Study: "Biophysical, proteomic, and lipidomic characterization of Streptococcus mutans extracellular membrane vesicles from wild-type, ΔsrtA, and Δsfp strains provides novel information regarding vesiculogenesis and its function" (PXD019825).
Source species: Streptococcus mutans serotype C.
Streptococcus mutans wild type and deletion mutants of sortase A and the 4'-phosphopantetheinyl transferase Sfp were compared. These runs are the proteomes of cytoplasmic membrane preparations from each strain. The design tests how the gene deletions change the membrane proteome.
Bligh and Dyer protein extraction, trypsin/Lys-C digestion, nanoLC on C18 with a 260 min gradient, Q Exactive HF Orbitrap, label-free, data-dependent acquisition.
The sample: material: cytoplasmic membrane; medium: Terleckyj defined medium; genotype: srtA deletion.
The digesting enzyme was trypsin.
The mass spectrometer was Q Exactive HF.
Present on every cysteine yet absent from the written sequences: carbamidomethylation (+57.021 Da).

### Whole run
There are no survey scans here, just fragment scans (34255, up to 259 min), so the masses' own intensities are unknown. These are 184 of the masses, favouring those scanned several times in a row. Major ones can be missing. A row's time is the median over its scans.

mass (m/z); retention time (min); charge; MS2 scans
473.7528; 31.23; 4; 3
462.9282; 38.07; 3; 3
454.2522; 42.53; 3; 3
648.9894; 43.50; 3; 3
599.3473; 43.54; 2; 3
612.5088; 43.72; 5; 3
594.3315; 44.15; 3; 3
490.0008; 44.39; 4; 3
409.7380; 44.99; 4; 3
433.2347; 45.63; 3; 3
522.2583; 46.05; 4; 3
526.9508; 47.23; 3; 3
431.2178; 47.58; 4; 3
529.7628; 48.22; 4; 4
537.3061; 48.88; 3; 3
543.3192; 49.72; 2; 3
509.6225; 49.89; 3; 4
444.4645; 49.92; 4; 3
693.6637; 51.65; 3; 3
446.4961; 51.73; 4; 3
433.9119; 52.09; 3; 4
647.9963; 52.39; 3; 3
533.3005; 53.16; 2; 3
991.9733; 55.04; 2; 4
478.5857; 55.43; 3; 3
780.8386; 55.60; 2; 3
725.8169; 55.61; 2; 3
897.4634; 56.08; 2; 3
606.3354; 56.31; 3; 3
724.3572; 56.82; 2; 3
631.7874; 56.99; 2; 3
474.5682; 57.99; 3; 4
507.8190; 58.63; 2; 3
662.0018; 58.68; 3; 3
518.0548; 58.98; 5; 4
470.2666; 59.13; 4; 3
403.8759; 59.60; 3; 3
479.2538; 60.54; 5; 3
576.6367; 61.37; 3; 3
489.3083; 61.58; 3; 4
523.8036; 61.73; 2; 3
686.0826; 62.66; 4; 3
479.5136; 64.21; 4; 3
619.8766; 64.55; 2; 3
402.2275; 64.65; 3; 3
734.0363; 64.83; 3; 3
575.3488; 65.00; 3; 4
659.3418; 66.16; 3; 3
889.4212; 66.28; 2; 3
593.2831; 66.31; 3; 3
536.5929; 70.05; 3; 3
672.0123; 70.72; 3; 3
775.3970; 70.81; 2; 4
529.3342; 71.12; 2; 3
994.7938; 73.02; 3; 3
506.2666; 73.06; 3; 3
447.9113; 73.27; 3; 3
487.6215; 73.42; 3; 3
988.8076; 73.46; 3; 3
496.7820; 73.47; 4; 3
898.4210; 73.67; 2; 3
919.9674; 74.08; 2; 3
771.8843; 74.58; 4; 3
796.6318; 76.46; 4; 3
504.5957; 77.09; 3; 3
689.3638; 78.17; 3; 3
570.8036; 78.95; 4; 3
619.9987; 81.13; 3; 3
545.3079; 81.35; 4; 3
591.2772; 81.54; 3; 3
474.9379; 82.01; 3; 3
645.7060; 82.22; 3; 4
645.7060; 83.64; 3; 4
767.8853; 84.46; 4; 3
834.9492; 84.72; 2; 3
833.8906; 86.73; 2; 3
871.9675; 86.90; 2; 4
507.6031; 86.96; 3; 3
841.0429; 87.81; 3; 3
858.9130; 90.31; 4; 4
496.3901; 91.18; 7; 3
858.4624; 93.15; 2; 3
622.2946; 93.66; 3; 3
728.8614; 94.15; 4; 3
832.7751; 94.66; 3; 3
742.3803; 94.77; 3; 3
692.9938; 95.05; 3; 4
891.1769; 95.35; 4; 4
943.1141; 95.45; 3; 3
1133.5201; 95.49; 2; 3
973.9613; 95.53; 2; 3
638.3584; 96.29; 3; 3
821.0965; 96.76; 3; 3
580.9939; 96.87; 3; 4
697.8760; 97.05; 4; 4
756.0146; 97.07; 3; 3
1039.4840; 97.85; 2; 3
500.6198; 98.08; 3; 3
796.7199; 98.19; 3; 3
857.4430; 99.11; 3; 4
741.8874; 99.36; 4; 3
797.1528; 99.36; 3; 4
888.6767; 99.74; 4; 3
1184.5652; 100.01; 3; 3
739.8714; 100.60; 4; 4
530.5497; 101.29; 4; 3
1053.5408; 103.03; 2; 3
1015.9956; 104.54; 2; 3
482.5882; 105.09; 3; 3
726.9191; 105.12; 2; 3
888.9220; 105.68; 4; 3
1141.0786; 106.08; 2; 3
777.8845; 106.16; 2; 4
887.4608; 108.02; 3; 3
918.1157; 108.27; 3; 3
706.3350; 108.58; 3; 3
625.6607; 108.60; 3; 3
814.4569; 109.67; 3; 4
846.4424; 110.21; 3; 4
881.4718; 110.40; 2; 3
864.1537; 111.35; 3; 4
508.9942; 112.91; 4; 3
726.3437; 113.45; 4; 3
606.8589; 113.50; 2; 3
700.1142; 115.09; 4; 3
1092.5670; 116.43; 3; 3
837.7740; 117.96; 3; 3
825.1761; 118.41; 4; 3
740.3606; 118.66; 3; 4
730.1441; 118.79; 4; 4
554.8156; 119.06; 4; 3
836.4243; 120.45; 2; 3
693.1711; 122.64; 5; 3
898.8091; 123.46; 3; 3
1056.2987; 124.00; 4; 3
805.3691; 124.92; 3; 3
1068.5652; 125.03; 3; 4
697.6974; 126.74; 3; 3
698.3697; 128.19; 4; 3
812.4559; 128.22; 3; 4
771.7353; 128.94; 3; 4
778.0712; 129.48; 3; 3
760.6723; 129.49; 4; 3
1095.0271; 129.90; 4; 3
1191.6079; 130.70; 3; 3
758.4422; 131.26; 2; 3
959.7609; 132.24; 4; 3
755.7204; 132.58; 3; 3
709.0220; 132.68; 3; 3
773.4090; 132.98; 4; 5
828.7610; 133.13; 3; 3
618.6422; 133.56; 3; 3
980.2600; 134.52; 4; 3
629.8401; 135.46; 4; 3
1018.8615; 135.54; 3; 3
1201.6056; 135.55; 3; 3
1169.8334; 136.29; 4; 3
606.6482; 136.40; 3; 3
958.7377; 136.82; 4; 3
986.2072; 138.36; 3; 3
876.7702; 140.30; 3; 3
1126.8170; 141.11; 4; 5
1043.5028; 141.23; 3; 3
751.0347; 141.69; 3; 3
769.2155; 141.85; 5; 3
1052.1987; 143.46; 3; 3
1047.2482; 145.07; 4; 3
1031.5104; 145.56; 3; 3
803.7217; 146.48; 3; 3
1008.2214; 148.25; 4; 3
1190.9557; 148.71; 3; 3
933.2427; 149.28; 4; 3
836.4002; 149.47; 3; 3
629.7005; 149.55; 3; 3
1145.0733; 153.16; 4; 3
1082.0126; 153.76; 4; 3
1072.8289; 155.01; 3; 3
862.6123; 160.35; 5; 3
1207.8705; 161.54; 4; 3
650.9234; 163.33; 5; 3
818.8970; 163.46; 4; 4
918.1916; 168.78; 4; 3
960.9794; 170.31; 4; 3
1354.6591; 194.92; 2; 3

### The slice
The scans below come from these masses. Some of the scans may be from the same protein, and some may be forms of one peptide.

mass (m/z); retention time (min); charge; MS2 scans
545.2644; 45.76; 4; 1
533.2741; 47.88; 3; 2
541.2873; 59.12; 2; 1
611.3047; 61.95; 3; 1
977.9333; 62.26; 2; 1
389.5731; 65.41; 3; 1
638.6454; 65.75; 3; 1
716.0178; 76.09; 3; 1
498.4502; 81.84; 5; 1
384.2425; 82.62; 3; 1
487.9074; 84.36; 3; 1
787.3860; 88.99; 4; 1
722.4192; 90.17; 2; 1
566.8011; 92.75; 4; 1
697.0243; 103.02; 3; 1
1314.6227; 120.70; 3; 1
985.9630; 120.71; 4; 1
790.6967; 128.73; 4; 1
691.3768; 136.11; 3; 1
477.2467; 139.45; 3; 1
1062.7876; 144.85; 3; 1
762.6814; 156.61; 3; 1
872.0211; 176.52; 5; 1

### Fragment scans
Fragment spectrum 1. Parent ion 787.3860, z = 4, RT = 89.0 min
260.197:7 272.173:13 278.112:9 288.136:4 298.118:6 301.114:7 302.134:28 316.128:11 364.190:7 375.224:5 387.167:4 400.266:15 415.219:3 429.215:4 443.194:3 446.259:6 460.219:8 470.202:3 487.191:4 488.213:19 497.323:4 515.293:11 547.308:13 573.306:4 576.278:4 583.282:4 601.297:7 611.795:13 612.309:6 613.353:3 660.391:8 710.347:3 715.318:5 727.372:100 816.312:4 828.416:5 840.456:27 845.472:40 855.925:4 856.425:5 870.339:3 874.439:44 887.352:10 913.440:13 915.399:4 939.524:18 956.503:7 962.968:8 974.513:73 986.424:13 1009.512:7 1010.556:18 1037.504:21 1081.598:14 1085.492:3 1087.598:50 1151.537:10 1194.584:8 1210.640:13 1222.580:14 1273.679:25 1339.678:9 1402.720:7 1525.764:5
Peak labels: y2 (272.173) | internal YN (278.112) | internal WE-CO (288.136) | internal WE-H2O (298.118) | internal N[Deamidated]GQ (301.114) | internal WE (316.128) | b6^2 (364.190) | y3 (400.266) | b7-NH3^2 (429.215) | internal N[Deamidated]GQW (487.191) | b4 (497.323) | y4 (515.293) | b9^2 (576.278) | b10^2 (611.795) | y5-H2O (612.309) | b6-NH3 (710.347) | b6 (727.372) | y7 (840.456) | y15^2 (855.925) | b7-H2O (856.425) | b7 (874.439) | y16^2 (913.440) | y8 (939.524) | y17^2 (962.968) | a8 (1009.512) | y9 (1010.556) | b8 (1037.504) | y10 (1081.598) | b9 (1151.537) | a10 (1194.584) | y11 (1210.640) | b10 (1222.580) | y12 (1339.678) | y13 (1525.764)
Hits: {"VRLQDDFYNAVN[Deamidated]GQWEEAAVIPDDKPR": "98%"}
Protein: Endopeptidase (IGS65_006990, A0AAX1K123)

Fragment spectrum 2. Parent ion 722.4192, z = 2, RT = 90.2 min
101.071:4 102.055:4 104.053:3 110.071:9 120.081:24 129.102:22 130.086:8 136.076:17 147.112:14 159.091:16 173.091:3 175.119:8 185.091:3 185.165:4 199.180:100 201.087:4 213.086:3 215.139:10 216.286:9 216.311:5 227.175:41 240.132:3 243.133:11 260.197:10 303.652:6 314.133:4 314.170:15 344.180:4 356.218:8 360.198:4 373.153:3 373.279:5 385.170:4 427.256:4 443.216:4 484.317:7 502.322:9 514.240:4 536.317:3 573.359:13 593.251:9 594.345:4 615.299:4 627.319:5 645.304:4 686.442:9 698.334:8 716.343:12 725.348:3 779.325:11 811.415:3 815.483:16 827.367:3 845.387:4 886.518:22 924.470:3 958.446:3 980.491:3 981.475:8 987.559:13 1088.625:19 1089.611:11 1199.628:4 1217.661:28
Peak labels: E immonium (102.055) | y1-H2O (129.102) | y1-NH3 (130.086) | y1 (147.112) | internal TA (173.091) | a2 (199.180) | internal AE (201.087) | internal IE-CO (215.139) | b2 (227.175) | internal IE (243.133) | y2 (260.197) | internal AEL (314.170) | internal IET (344.180) | b3 (356.218) | y3 (373.279) | internal LAEI (427.256) | y4-H2O (484.317) | y4 (502.322) | y5 (573.359) | y6 (686.442) | y7 (815.483) | y8 (886.518) | y9 (987.559) | y10 (1088.625) | y11 (1217.661)
Hits: {"LIETTAELAEIIK": "99%"}
Protein: Ribosomal RNA small subunit methyltransferase H (rsmH, Q8DVM7)

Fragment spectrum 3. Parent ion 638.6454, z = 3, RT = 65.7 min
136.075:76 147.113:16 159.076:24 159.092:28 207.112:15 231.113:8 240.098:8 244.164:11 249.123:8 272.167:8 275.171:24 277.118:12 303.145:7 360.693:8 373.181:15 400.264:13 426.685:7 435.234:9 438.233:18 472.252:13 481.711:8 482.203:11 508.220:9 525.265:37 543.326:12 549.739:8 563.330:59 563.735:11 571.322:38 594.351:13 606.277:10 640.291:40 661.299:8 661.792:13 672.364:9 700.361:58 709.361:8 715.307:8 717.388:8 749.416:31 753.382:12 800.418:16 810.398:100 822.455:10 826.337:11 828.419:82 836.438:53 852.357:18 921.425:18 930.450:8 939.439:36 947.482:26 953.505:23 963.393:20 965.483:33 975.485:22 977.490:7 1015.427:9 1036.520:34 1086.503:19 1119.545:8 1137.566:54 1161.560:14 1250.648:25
Peak labels: Y immonium (136.075) | y1 (147.113) | internal FE-CO (249.123) | y3 (275.171) | internal FE (277.118) | b3 (373.181) | y4 (438.233) | b4 (472.252) | y5 (525.265) | a5 (543.326) | b5 (571.322) | y6 (640.291) | a6 (672.364) | b6 (700.361) | y7 (753.382) | a7 (800.418) | y8 (810.398) | b7 (828.419) | y9-H2O (921.425) | y9 (939.439) | b8 (975.485) | y10 (1086.503) | b10 (1161.560)
Hits: {"TDRVVEQFEGLDSYGAK": "99%"}
Protein: Endopeptidase (IGS65_006990, A0AAX1K123)
Likely co-fragmented peptide: SAQSFEHVDHYLTAESWYRPK (4+, m/z 638.56): b2 (159.076) | y2 (244.164) | y3 (400.264) | y4 (563.330) | y6 (836.438) | y7 (965.483) | y8 (1036.520) | y9 (1137.566) | y10 (1250.648)

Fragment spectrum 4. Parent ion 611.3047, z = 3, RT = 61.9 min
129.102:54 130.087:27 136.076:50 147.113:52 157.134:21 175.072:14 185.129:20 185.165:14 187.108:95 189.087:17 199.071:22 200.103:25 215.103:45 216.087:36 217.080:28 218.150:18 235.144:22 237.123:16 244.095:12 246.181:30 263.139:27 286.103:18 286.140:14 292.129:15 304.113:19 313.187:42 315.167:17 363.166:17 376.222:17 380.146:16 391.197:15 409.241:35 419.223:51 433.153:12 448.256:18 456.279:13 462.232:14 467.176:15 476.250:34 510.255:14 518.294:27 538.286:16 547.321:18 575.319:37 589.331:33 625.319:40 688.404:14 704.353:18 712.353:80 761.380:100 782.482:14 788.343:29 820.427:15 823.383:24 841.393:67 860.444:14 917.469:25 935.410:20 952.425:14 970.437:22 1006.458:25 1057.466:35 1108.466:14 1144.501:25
Peak labels: y1-H2O (129.102) | y1-NH3 (130.087) | Y immonium (136.076) | y1 (147.113) | a2 (157.134) | b2 (185.129) | y2 (246.181) | internal SSE-H2O (286.103) | internal SSE (304.113) | b3 (313.187) | internal AQY (363.166) | internal YVL (376.222) | internal SEY (380.146) | internal QYV (391.197) | y3 (409.241) | a4 (448.256) | internal AQYV (462.232) | internal SSEY (467.176) | b4 (476.250) | y4 (538.286) | a5 (547.321) | b5 (575.319) | y5 (625.319) | b6 (688.404) | y6 (712.353) | y7-H2O (823.383) | y7 (841.393) | y8-H2O (952.425) | y8 (970.437) | y9 (1057.466) | y10 (1144.501)
Hits: {"LAQYVLSSEESSEYVK": "99%"}
Protein: Endopeptidase (IGS65_006990, A0AAX1K123)
Likely co-fragmented peptide: VDKIVLNMGVGDAVSNAK (3+, m/z 610.66): b2 (215.103) | y2 (218.150) | y4 (419.223) | b4 (456.279) | y5 (518.294) | y6 (589.331) | y7 (704.353) | y8 (761.380) | b7 (782.482) | y9 (860.444) | y10 (917.469)

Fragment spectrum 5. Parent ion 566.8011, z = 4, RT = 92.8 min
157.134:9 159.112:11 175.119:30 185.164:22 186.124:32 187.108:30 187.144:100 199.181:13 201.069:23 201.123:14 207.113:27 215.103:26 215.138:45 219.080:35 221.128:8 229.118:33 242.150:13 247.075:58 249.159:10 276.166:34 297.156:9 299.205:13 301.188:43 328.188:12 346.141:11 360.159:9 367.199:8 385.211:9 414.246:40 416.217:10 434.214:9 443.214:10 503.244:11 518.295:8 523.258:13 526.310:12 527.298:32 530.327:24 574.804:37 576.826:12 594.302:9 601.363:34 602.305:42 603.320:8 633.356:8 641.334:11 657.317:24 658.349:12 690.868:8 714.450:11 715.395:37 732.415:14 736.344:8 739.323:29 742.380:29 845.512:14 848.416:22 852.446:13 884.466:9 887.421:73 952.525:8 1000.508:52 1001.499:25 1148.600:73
Peak labels: a2 (219.080) | b2 (247.075) | internal PAQ (297.156) | internal IGK (299.205) | y3 (301.188) | internal DVI (328.188) | b3 (346.141) | internal IDM (360.159) | y4 (416.217) | internal PAQH (434.214) | internal DVID (443.214) | y5 (503.244) | y11^2 (574.804) | y6 (602.305) | y7 (715.395) | y8 (852.446) | y11 (1148.600)
Hits: {"MDVIDMIGKIPAQHIVSN[Deamidated]GPK": "90%"}
Protein: Glucan 1,6-alpha-glucosidase (dexB, Q99040)

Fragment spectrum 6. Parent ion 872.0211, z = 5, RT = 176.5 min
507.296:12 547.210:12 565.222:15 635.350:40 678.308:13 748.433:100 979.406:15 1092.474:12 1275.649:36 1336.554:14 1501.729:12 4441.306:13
Peak labels: y4 (507.296) | b6-H2O (547.210) | b6 (565.222) | y5 (635.350) | b7 (678.308) | y6 (748.433) | b10 (979.406) | b11 (1092.474) | y11 (1275.649) | b13 (1336.554)
Hits: {"TGGFSDLADDIEDLMLETTDKWLDGKDVPDDSILQNFVK": "60%"}
Protein: Endopeptidase (IGS65_006990, A0AAX1K123), if the peptide is right

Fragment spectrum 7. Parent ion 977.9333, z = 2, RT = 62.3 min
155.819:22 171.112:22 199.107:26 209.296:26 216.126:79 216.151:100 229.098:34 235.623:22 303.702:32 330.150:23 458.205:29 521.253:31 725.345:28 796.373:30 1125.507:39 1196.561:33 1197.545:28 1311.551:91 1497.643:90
Peak labels: a2 (171.112) | b2 (199.107) | internal PM (229.098) | b3 (330.150) | b4 (458.205) | y5 (521.253) | y7 (725.345) | y8 (796.373) | y11 (1125.507) | y12 (1196.561) | y13 (1311.551) | y14 (1497.643)
Hits: {"TPMQWDASQNAGFSTADK": "90%"}
Protein: Glucan 1,6-alpha-glucosidase (dexB, Q99040)

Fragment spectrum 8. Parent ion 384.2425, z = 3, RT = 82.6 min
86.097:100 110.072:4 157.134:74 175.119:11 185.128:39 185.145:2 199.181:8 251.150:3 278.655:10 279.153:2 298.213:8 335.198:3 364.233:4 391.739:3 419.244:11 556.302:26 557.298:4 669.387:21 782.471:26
Peak labels: L/I immonium (86.097) | H immonium (110.072) | a2 (157.134) | y1 (175.119) | b2 (185.128) | internal LH (251.150) | y4^2 (278.655) | internal LAI (298.213) | y5^2 (335.198) | internal LLH (364.233) | y6^2 (391.739) | y3 (419.244) | y4 (556.302) | y5 (669.387) | y6 (782.471)
Hits: {"ALAILLHLMR": "99%"}
Protein: Glucan 1,6-alpha-glucosidase (dexB, Q99040)

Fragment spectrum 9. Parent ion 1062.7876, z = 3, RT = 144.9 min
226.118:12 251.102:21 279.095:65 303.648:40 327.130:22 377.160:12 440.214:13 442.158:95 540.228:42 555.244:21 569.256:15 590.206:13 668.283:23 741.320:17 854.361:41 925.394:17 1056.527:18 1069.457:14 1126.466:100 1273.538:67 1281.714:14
Peak labels: internal QP (226.118) | a2 (251.102) | b2 (279.095) | internal YY (327.130) | y3 (377.160) | internal YYI (440.214) | b3 (442.158) | y4 (540.228) | b4 (555.244) | internal PNDLE (569.256) | y5 (668.283) | b5 (741.320) | y6 (854.361) | y7 (925.394) | y9 (1069.457) | y10 (1126.466) | y11 (1273.538)
Hits: {"DYYIWCDQPNDLESIFGGSAWQYDDK isolated at M+1": "85%"}
Protein: Glucan 1,6-alpha-glucosidase (dexB, Q99040)

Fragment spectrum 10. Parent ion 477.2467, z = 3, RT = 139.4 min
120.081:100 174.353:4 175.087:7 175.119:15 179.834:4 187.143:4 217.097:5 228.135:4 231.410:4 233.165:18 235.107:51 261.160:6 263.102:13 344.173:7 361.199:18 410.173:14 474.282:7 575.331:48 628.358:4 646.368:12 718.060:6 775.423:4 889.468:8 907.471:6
Peak labels: F immonium (120.081) | y1 (175.119) | internal IN (228.135) | internal FI-CO (233.165) | a2 (235.107) | internal FI (261.160) | b2 (263.102) | y2-NH3 (344.173) | y2 (361.199) | b3 (410.173) | y3 (474.282) | y4 (575.331) | y5-H2O (628.358) | y5 (646.368) | y6-H2O (775.423) | y7-H2O (889.468) | y7 (907.471)
Hits: {"DFFINFATIWR": "99%"}
Protein: Endopeptidase (IGS65_006990, A0AAX1K123)

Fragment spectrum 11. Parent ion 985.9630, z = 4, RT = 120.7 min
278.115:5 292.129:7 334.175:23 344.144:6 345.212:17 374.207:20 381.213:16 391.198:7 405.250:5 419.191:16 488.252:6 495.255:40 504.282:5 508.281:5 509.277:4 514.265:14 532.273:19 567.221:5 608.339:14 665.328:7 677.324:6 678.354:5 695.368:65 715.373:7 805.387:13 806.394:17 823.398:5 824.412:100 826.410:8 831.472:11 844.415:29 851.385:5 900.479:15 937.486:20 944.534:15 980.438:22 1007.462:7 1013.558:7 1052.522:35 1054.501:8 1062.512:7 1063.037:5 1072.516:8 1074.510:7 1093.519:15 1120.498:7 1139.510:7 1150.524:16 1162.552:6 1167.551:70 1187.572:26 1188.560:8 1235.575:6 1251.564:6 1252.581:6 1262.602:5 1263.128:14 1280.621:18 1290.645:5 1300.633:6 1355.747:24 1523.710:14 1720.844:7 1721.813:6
Peak labels: internal NY (278.115) | internal YQ (292.129) | internal LDD (344.144) | internal PYI (374.207) | y3 (381.213) | a4 (391.198) | b4 (419.191) | internal PFKD (488.252) | y4 (495.255) | a5 (504.282) | b5-H2O (514.265) | b5 (532.273) | y5 (608.339) | internal PYIYQ (665.328) | b6-H2O (677.324) | y6-NH3 (678.354) | y6 (695.368) | internal PFKDLN (715.373) | b7-H2O (805.387) | y7-H2O (806.394) | b7 (823.398) | y7 (824.412) | y8 (937.486) | y9 (1052.522) | y18^2 (1062.512) | b10-H2O (1120.498) | y10-NH3 (1150.524) | y10 (1167.551) | y11 (1280.621) | y13 (1523.710)
Hits: {"GTPYIYQGEEIGMTNYPFKDLNELDDIESLNYAK": "90%"}
Protein: Glucan 1,6-alpha-glucosidase (dexB, Q99040)

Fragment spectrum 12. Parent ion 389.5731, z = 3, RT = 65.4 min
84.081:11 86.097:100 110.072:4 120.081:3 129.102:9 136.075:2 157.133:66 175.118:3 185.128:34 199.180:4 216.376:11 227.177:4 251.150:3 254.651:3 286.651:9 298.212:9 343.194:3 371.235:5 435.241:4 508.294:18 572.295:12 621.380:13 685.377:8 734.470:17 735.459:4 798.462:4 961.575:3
Relative to scan 8, the neutral mass is about 15.99 Da heavier. Recurring here: scan 8's b2 and y1. Shifted by that mass, divided by the ion's charge: scan 8's y3 to 435.241, y4 to 572.295, y4^2 to 286.651, y5 to 685.377, y5^2 to 343.194.
Peak labels: L/I immonium (86.097) | H immonium (110.072) | a2 (157.133) | y1 (175.118) | b2 (185.128) | internal IL-CO (199.180) | internal IL (227.177) | internal LH (251.150) | y4-CH4SO^2 (254.651) | y4^2 (286.651) | internal LAI (298.212) | y5^2 (343.194) | y3 (435.241) | y4-CH4SO (508.294) | y4 (572.295) | y5-CH4SO (621.380) | y5 (685.377) | y6-CH4SO (734.470) | y6 (798.462)
Hits: {"ALAILLHLM[Oxidation]R": "98%"}
Protein: Glucan 1,6-alpha-glucosidase (dexB, Q99040)

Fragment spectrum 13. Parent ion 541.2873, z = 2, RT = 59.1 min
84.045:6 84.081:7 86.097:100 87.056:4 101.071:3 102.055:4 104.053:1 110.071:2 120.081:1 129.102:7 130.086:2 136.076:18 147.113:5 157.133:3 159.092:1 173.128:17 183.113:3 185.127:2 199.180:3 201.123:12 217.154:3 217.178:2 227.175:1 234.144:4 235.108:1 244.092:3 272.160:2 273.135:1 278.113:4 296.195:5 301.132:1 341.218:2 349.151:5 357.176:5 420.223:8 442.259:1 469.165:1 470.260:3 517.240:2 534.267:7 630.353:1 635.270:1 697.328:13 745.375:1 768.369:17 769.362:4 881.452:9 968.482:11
Peak labels: K-NH3 immonium (84.081) | L/I immonium (86.097) | N immonium (87.056) | y1-H2O (129.102) | y1-NH3 (130.086) | Y immonium (136.076) | y1 (147.113) | internal IA-CO (157.133) | W immonium (159.092) | a2 (173.128) | b2-H2O (183.113) | internal IA (185.127) | b2 (201.123) | y2 (234.144) | internal AY (235.108) | internal SIA (272.160) | internal NW-CO (273.135) | internal YN (278.113) | b3-H2O (296.195) | internal NW (301.132) | internal AYN (349.151) | y3 (420.223) | y4-NH3 (517.240) | y4 (534.267) | y5 (697.328) | y6 (768.369) | y7 (881.452) | y8 (968.482)
Hits: {"ISIAYNWSK": "99%"}
Protein: Endopeptidase (IGS65_006990, A0AAX1K123)

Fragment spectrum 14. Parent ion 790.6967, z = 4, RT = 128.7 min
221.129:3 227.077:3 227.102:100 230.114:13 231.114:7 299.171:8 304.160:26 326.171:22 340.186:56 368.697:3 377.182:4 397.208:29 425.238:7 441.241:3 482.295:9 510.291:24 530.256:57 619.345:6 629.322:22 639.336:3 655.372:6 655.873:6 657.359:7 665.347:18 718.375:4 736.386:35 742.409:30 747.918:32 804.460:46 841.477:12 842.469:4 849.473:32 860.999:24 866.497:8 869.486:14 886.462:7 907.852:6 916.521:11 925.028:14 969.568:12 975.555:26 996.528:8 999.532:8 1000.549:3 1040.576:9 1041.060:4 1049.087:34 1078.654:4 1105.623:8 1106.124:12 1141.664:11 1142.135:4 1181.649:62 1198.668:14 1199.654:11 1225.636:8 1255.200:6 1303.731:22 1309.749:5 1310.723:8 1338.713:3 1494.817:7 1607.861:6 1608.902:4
Peak labels: internal PE (227.102) | internal TQ (230.114) | internal LGQ (299.171) | y2 (304.160) | internal PLD (326.171) | internal PEL (340.186) | internal FTQ (377.182) | internal PLDA (397.208) | b4 (441.241) | internal PLDAI (510.291) | y4 (530.256) | y5 (629.322) | y11^2 (655.372) | y11^2+i (655.873) | internal PLDAIF (657.359) | internal PELPLD (665.347) | y6 (742.409) | y13^2 (747.918) | y14^2 (804.460) | y7 (841.477) | y15^2 (860.999) | y23^3 (869.486) | y16-NH3^2 (916.521) | y16^2 (925.028) | y8 (969.568) | y17^2 (975.555) | y18-NH3^2 (1040.576) | y18^2 (1049.087) | y19^2 (1105.623) | y19^2+i (1106.124) | y10 (1181.649) | y21^2 (1198.668) | y22^2 (1255.200) | y23^2 (1303.731) | y11 (1309.749) | y13 (1494.817)
Hits: {"LTPELPLDAIFTQILGQKPDKVIVPEER": "99%"}
Protein: Endopeptidase (IGS65_006990, A0AAX1K123)

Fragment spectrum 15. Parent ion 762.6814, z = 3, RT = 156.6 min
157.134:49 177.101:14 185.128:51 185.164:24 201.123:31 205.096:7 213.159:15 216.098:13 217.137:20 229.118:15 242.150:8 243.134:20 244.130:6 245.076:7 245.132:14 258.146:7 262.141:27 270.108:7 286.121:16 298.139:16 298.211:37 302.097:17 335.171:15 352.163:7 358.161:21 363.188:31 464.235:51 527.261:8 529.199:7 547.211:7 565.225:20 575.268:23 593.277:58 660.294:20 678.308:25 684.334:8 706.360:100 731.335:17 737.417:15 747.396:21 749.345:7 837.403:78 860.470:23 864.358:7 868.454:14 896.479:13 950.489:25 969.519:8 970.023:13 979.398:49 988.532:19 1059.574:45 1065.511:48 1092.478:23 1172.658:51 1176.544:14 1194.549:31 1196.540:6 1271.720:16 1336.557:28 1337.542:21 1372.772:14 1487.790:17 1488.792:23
Peak labels: internal GF-CO (177.101) | internal DL-CO (201.123) | internal GF (205.096) | b3 (216.098) | internal LM-CO (217.137) | internal DL (229.118) | internal IE (243.134) | y2-H2O (244.130) | internal ED (245.076) | internal LM (245.132) | y2 (262.141) | internal ADD (302.097) | internal DIE (358.161) | y3 (363.188) | y4 (464.235) | b6-H2O (547.211) | b6 (565.225) | y5-H2O (575.268) | y5 (593.277) | b7-H2O (660.294) | b7 (678.308) | y6 (706.360) | b8-H2O (731.335) | b8 (749.345) | y7 (837.403) | y8 (950.489) | b10 (979.398) | y9 (1065.511) | b11 (1092.478) | y10-H2O (1176.544) | y10 (1194.549) | b13 (1336.557)
Hits: {"TGGFSDLADDIEDLMLETTDK": "99%"}
Protein: Endopeptidase (IGS65_006990, A0AAX1K123)
Likely co-fragmented peptide: AIIVADPGMLQFGFVDTVLAQLSLRDEK (4+, m/z 762.41): b2 (185.128) | b3 (298.211) | b8 (737.417) | y6 (747.396) | b9 (868.454) | y9 (1059.574) | y10 (1172.658) | y12 (1372.772)

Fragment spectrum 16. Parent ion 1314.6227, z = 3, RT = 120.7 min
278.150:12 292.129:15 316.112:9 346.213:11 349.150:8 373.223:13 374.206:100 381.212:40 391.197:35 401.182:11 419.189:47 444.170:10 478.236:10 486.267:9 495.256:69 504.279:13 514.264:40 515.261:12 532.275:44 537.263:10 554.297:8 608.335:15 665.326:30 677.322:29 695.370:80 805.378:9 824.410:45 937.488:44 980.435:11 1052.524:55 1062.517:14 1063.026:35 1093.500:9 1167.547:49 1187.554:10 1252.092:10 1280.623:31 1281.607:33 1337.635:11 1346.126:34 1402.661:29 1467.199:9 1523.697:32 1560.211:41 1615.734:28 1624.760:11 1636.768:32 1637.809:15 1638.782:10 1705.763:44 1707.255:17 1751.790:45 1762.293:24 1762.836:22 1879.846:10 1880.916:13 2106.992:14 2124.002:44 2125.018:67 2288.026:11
Compared with scan 11, the neutral mass is about 1.02 Da heavier. The peaks in common include scan 11's y4, y5, y6, y7, y8, y9, y10 and y11. Moved by the same mass, divided by the ion's charge: scan 11's y18^2 to 1063.026.
Peak labels: internal YQ (292.129) | internal GEE (316.112) | internal YQG (349.150) | internal PFK (373.223) | internal PYI (374.206) | y3 (381.212) | a4 (391.197) | b4-H2O (401.182) | b4 (419.189) | internal QGEE (444.170) | y4-NH3 (478.236) | y4 (495.256) | a5 (504.279) | b5-H2O (514.264) | b5 (532.275) | y5 (608.335) | internal PYIYQ (665.326) | b6-H2O (677.322) | y6 (695.370) | b7-H2O (805.378) | y7 (824.410) | y8 (937.488) | y9 (1052.524) | y18^2 (1063.026) | y10 (1167.547) | y21^2 (1252.092) | y11 (1280.623) | y23-NH3^2 (1337.635) | y23^2 (1346.126) | y24^2 (1402.661) | y25^2 (1467.199) | b14-NH3 (1523.697) | y27^2 (1560.211) | b28-NH3^2 (1615.734) | y14 (1637.809) | y29^2 (1705.763) | y30^2 (1762.293) | y16 (1880.916) | y18-H2O (2106.992) | y18 (2125.018) | b20-NH3 (2288.026)
Hits: {"GTPYIYQGEEIGMTNYPFKDLN[Deamidated]ELDDIESLNYAK": "80%"}
Protein: Glucan 1,6-alpha-glucosidase (dexB, Q99040), if the peptide is right

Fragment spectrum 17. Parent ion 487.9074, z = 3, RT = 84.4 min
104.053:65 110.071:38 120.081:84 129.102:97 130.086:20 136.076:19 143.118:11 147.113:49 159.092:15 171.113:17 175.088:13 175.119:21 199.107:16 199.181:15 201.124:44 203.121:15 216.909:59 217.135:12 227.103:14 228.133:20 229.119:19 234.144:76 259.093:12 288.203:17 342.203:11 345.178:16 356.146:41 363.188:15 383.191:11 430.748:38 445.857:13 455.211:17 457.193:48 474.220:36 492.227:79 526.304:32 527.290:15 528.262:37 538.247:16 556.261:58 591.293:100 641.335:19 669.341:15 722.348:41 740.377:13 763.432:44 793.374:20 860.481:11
Peak labels: M immonium (104.053) | y1-H2O (129.102) | y1-NH3 (130.086) | y1 (147.113) | a2 (171.113) | b2 (199.107) | internal EV-CO (201.124) | internal PE (227.103) | internal EV (229.119) | y2 (234.144) | internal EE (259.093) | internal EVL (342.203) | y3-H2O (345.178) | internal PEE (356.146) | y3 (363.188) | internal PEEV (455.211) | b4 (457.193) | y4-H2O (474.220) | y4 (492.227) | a5 (528.262) | b5-H2O (538.247) | b5 (556.261) | y5 (591.293) | b6 (669.341) | y6 (722.348) | b7 (740.377) | y7 (793.374)
Hits: {"TPEEVLAMVEESK": "99%"}
Protein: Ascorbate-specific PTS system EIIA component (rmpA, Q93DA9)

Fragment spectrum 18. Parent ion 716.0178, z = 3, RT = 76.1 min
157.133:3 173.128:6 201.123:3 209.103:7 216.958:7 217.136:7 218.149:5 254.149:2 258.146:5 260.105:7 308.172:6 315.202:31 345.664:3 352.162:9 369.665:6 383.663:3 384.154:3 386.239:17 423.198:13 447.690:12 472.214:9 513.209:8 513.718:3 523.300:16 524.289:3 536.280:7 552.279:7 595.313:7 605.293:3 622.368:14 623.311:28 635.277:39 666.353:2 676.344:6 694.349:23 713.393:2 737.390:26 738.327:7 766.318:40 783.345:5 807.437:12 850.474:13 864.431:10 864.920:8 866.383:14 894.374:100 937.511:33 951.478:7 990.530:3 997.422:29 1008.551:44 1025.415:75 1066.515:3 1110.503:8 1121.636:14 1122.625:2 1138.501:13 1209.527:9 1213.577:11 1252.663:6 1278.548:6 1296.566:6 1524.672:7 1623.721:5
Peak labels: y2-NH3 (201.123) | internal HA (209.103) | y2 (218.149) | internal MQ (260.105) | internal VHA (308.172) | y3 (315.202) | internal DVH (352.162) | b6^2 (383.663) | y4 (386.239) | internal DVHA (423.198) | b7^2 (447.690) | b4 (472.214) | b8^2 (513.209) | y5 (523.300) | y6 (622.368) | b5 (635.277) | y7 (737.390) | a6 (738.327) | b6 (766.318) | y8 (850.474) | a7 (866.383) | b7 (894.374) | y9 (937.511) | y10-H2O (990.530) | a8 (997.422) | y10 (1008.551) | b8 (1025.415) | a9 (1110.503) | y11 (1121.636) | b9 (1138.501) | b10 (1209.527) | y12 (1252.663) | b11-H2O (1278.548) | b11 (1296.566) | b13 (1524.672)
Hits: {"ARDEYMQMLASIDVHAPAK": "99%"}
Protein: Endopeptidase (IGS65_006990, A0AAX1K123)

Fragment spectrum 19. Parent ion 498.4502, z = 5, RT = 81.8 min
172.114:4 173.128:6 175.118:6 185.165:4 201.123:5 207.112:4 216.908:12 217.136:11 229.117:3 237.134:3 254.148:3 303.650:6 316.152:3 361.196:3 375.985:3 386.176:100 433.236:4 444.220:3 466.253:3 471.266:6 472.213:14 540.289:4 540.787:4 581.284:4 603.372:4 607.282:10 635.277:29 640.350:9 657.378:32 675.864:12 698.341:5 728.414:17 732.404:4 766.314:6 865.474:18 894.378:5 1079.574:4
Relative to scan 18, this peptide measures about 342.18 Da heavier. Recurring here: scan 18's b4, b5, b6 and b7. Moved by the same mass: scan 18's y3 to 657.378 (y5 here), y4 to 728.414 (y6 here), y5 to 865.474 (y7 here), y7 to 1079.574 (y9 here).
Peak labels: internal SI-CO (173.128) | y1 (175.118) | internal SI (201.123) | internal ID (229.117) | internal VH (237.134) | y2 (361.196) | y7^2 (433.236) | a4 (444.220) | b4 (472.213) | y9^2 (540.289) | y9^2+i (540.787) | a5 (607.282) | b5 (635.277) | y11^2 (640.350) | y5 (657.378) | y12^2 (675.864) | y6 (728.414) | y13^2 (732.404) | b6 (766.314) | y7 (865.474) | b7 (894.378) | y9 (1079.574)
Hits: {"ARDEYMQMLASIDVHAPAKWR": "99%"}
Protein: Endopeptidase (IGS65_006990, A0AAX1K123)

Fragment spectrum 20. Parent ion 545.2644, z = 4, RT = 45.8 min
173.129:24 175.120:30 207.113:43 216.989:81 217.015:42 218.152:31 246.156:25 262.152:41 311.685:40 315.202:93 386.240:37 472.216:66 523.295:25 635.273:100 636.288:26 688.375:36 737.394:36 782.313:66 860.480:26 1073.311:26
Relative to scan 18, the neutral mass is about 32.00 Da heavier. The peaks in common include scan 18's b4, b5, y2, y3, y4, y5 and y7.
Peak labels: y2 (218.152) | y5^2 (262.152) | y6^2 (311.685) | y3 (315.202) | y4 (386.240) | b4 (472.216) | y5 (523.295) | b5 (635.273) | y7 (737.394) | b6 (782.313)
Hits: {"ARDEYM[Oxidation]QM[Oxidation]LASIDVHAPAK": "99%"}
Protein: Endopeptidase (IGS65_006990, A0AAX1K123)

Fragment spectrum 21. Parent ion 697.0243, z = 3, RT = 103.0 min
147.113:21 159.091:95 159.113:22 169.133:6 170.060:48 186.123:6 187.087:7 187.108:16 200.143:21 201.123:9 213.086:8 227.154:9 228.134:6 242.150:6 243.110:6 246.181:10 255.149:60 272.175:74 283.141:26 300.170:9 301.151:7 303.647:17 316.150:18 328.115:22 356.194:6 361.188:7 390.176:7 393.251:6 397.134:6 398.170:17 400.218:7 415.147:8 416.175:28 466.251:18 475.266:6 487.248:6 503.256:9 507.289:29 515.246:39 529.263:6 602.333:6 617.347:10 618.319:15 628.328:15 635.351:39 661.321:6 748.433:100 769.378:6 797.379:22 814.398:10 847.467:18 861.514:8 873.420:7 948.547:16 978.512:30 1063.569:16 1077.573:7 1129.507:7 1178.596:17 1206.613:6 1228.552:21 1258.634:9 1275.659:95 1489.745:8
Peak labels: y1 (147.113) | W immonium (159.091) | internal GK (186.123) | internal SI (201.123) | internal PD (213.086) | internal LQ (242.150) | internal QN (243.110) | y2 (246.181) | a2 (272.175) | b2 (300.170) | internal DGK (301.151) | internal DSI (316.150) | internal PDD (328.115) | internal LQN (356.194) | internal NFV (361.188) | internal QNF (390.176) | y3 (393.251) | internal GKDV (400.218) | internal PDDS (415.147) | internal DGKD (416.175) | internal LQNF (503.256) | y4 (507.289) | y5-NH3 (618.319) | y5 (635.351) | y6 (748.433) | b7-NH3 (797.379) | b7 (814.398) | y7 (861.514) | y8 (948.547) | y9 (1063.569) | y10 (1178.596) | b11 (1228.552) | y11-NH3 (1258.634) | y11 (1275.659) | y13 (1489.745)
Hits: {"WLDGKDVPDDSILQNFVK": "99%"}
Protein: Endopeptidase (IGS65_006990, A0AAX1K123)

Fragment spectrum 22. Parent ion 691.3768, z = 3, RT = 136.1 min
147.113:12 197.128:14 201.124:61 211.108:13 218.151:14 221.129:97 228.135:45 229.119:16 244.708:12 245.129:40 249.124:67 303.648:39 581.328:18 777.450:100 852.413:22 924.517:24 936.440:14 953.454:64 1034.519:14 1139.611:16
Peak labels: y1 (147.113) | internal VP (197.128) | internal LS (201.124) | a2 (221.129) | internal VAG (228.135) | internal PF (245.129) | b2 (249.124) | y5 (581.328) | y7 (777.450) | y8 (924.517) | y10 (1139.611)
Hits: {"TFVPFVAGLSQFPVSSFIK isolated at M+1": "90%"}
Protein: VTT domain-containing protein (IGS65_009030, A0AAX1K229)

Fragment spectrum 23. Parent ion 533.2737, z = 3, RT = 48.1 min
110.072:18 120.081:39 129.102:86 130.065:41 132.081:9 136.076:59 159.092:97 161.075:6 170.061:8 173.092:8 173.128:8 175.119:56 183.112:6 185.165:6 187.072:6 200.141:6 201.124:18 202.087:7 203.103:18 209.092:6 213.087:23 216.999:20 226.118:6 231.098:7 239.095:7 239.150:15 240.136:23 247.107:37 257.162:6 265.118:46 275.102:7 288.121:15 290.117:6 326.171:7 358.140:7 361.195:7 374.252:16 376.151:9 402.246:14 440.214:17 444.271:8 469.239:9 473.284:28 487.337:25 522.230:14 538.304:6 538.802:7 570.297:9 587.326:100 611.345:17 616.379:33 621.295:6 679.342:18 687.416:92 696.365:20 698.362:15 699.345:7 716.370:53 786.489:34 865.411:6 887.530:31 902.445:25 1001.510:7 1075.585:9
Peak labels: b2-H2O^2 (120.081) | W immonium (159.092) | y1 (175.119) | b4-H2O^2 (226.118) | b2-H2O (239.150) | b2-NH3 (240.136) | b2 (257.162) | internal PDL (326.171) | y3 (402.246) | internal PDLN (440.214) | b4 (469.239) | y4 (473.284) | y5-NH3 (570.297) | y5 (587.326) | b6-NH3 (679.342) | b6 (696.365) | y6-H2O (698.362) | y6-NH3 (699.345) | y6 (716.370) | b7-NH3 (865.411) | y7 (902.445)
Hits: {"KQPDLNWENANLR": "99%"}
Protein: Glucan 1,6-alpha-glucosidase (dexB, Q99040)

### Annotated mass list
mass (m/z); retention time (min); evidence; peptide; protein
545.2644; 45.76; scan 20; ARDEYM[Oxidation]QM[Oxidation]LASIDVHAPAK; Endopeptidase (A0AAX1K123)
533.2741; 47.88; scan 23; KQPDLNWENANLR; dexB
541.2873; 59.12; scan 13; ISIAYNWSK; Endopeptidase (A0AAX1K123)
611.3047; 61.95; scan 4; LAQYVLSSEESSEYVK; Endopeptidase (A0AAX1K123)
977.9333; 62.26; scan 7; TPMQWDASQNAGFSTADK; dexB
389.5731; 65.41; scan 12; ALAILLHLM[Oxidation]R; dexB
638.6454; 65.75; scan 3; TDRVVEQFEGLDSYGAK; Endopeptidase (A0AAX1K123)
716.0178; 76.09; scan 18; ARDEYMQMLASIDVHAPAK; Endopeptidase (A0AAX1K123)
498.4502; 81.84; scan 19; ARDEYMQMLASIDVHAPAKWR; Endopeptidase (A0AAX1K123)
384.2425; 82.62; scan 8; ALAILLHLMR; dexB
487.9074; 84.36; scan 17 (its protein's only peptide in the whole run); TPEEVLAMVEESK; rmpA (rests on one peptide)
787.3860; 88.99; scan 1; VRLQDDFYNAVN[Deamidated]GQWEEAAVIPDDKPR; Endopeptidase (A0AAX1K123)
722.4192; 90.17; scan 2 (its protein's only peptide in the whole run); LIETTAELAEIIK; rsmH (rests on one peptide)
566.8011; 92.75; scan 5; MDVIDMIGKIPAQHIVSN[Deamidated]GPK; dexB
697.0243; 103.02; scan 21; WLDGKDVPDDSILQNFVK; Endopeptidase (A0AAX1K123)
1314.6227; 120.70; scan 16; GTPYIYQGEEIGMTNYPFKDLN[Deamidated]ELDDIESLNYAK (uncertain); dexB, if the peptide is right
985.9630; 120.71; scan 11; GTPYIYQGEEIGMTNYPFKDLNELDDIESLNYAK; dexB
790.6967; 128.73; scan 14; LTPELPLDAIFTQILGQKPDKVIVPEER; Endopeptidase (A0AAX1K123)
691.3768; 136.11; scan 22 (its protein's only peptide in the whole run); TFVPFVAGLSQFPVSSFIK isolated at M+1; VTT domain-containing protein (A0AAX1K229) (rests on one peptide)
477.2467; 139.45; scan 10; DFFINFATIWR; Endopeptidase (A0AAX1K123)
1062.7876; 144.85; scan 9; DYYIWCDQPNDLESIFGGSAWQYDDK isolated at M+1; dexB
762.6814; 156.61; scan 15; TGGFSDLADDIEDLMLETTDK; Endopeptidase (A0AAX1K123)
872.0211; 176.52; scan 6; TGGFSDLADDIEDLMLETTDKWLDGKDVPDDSILQNFVK (uncertain); Endopeptidase (A0AAX1K123), if the peptide is right

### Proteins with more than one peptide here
- Scans 1, 3, 4, 10, 13, 14, 15, 18, 19, 20 and 21: 10 peptides of Endopeptidase (IGS65_006990, A0AAX1K123). These scans cover residues 2-67, 195-210, 223-250, 412-420, 514-530, 564-574 and 577-597 of its 631 residues. Scan 6 may belong here too.
- Scans 5, 7, 8, 9, 11, 12 and 23: 6 peptides of Glucan 1,6-alpha-glucosidase (dexB, Q99040). These scans cover residues 124-149, 161-173, 193-213, 334-377 and 403-420 of its 536 residues. Scan 16 may belong here too.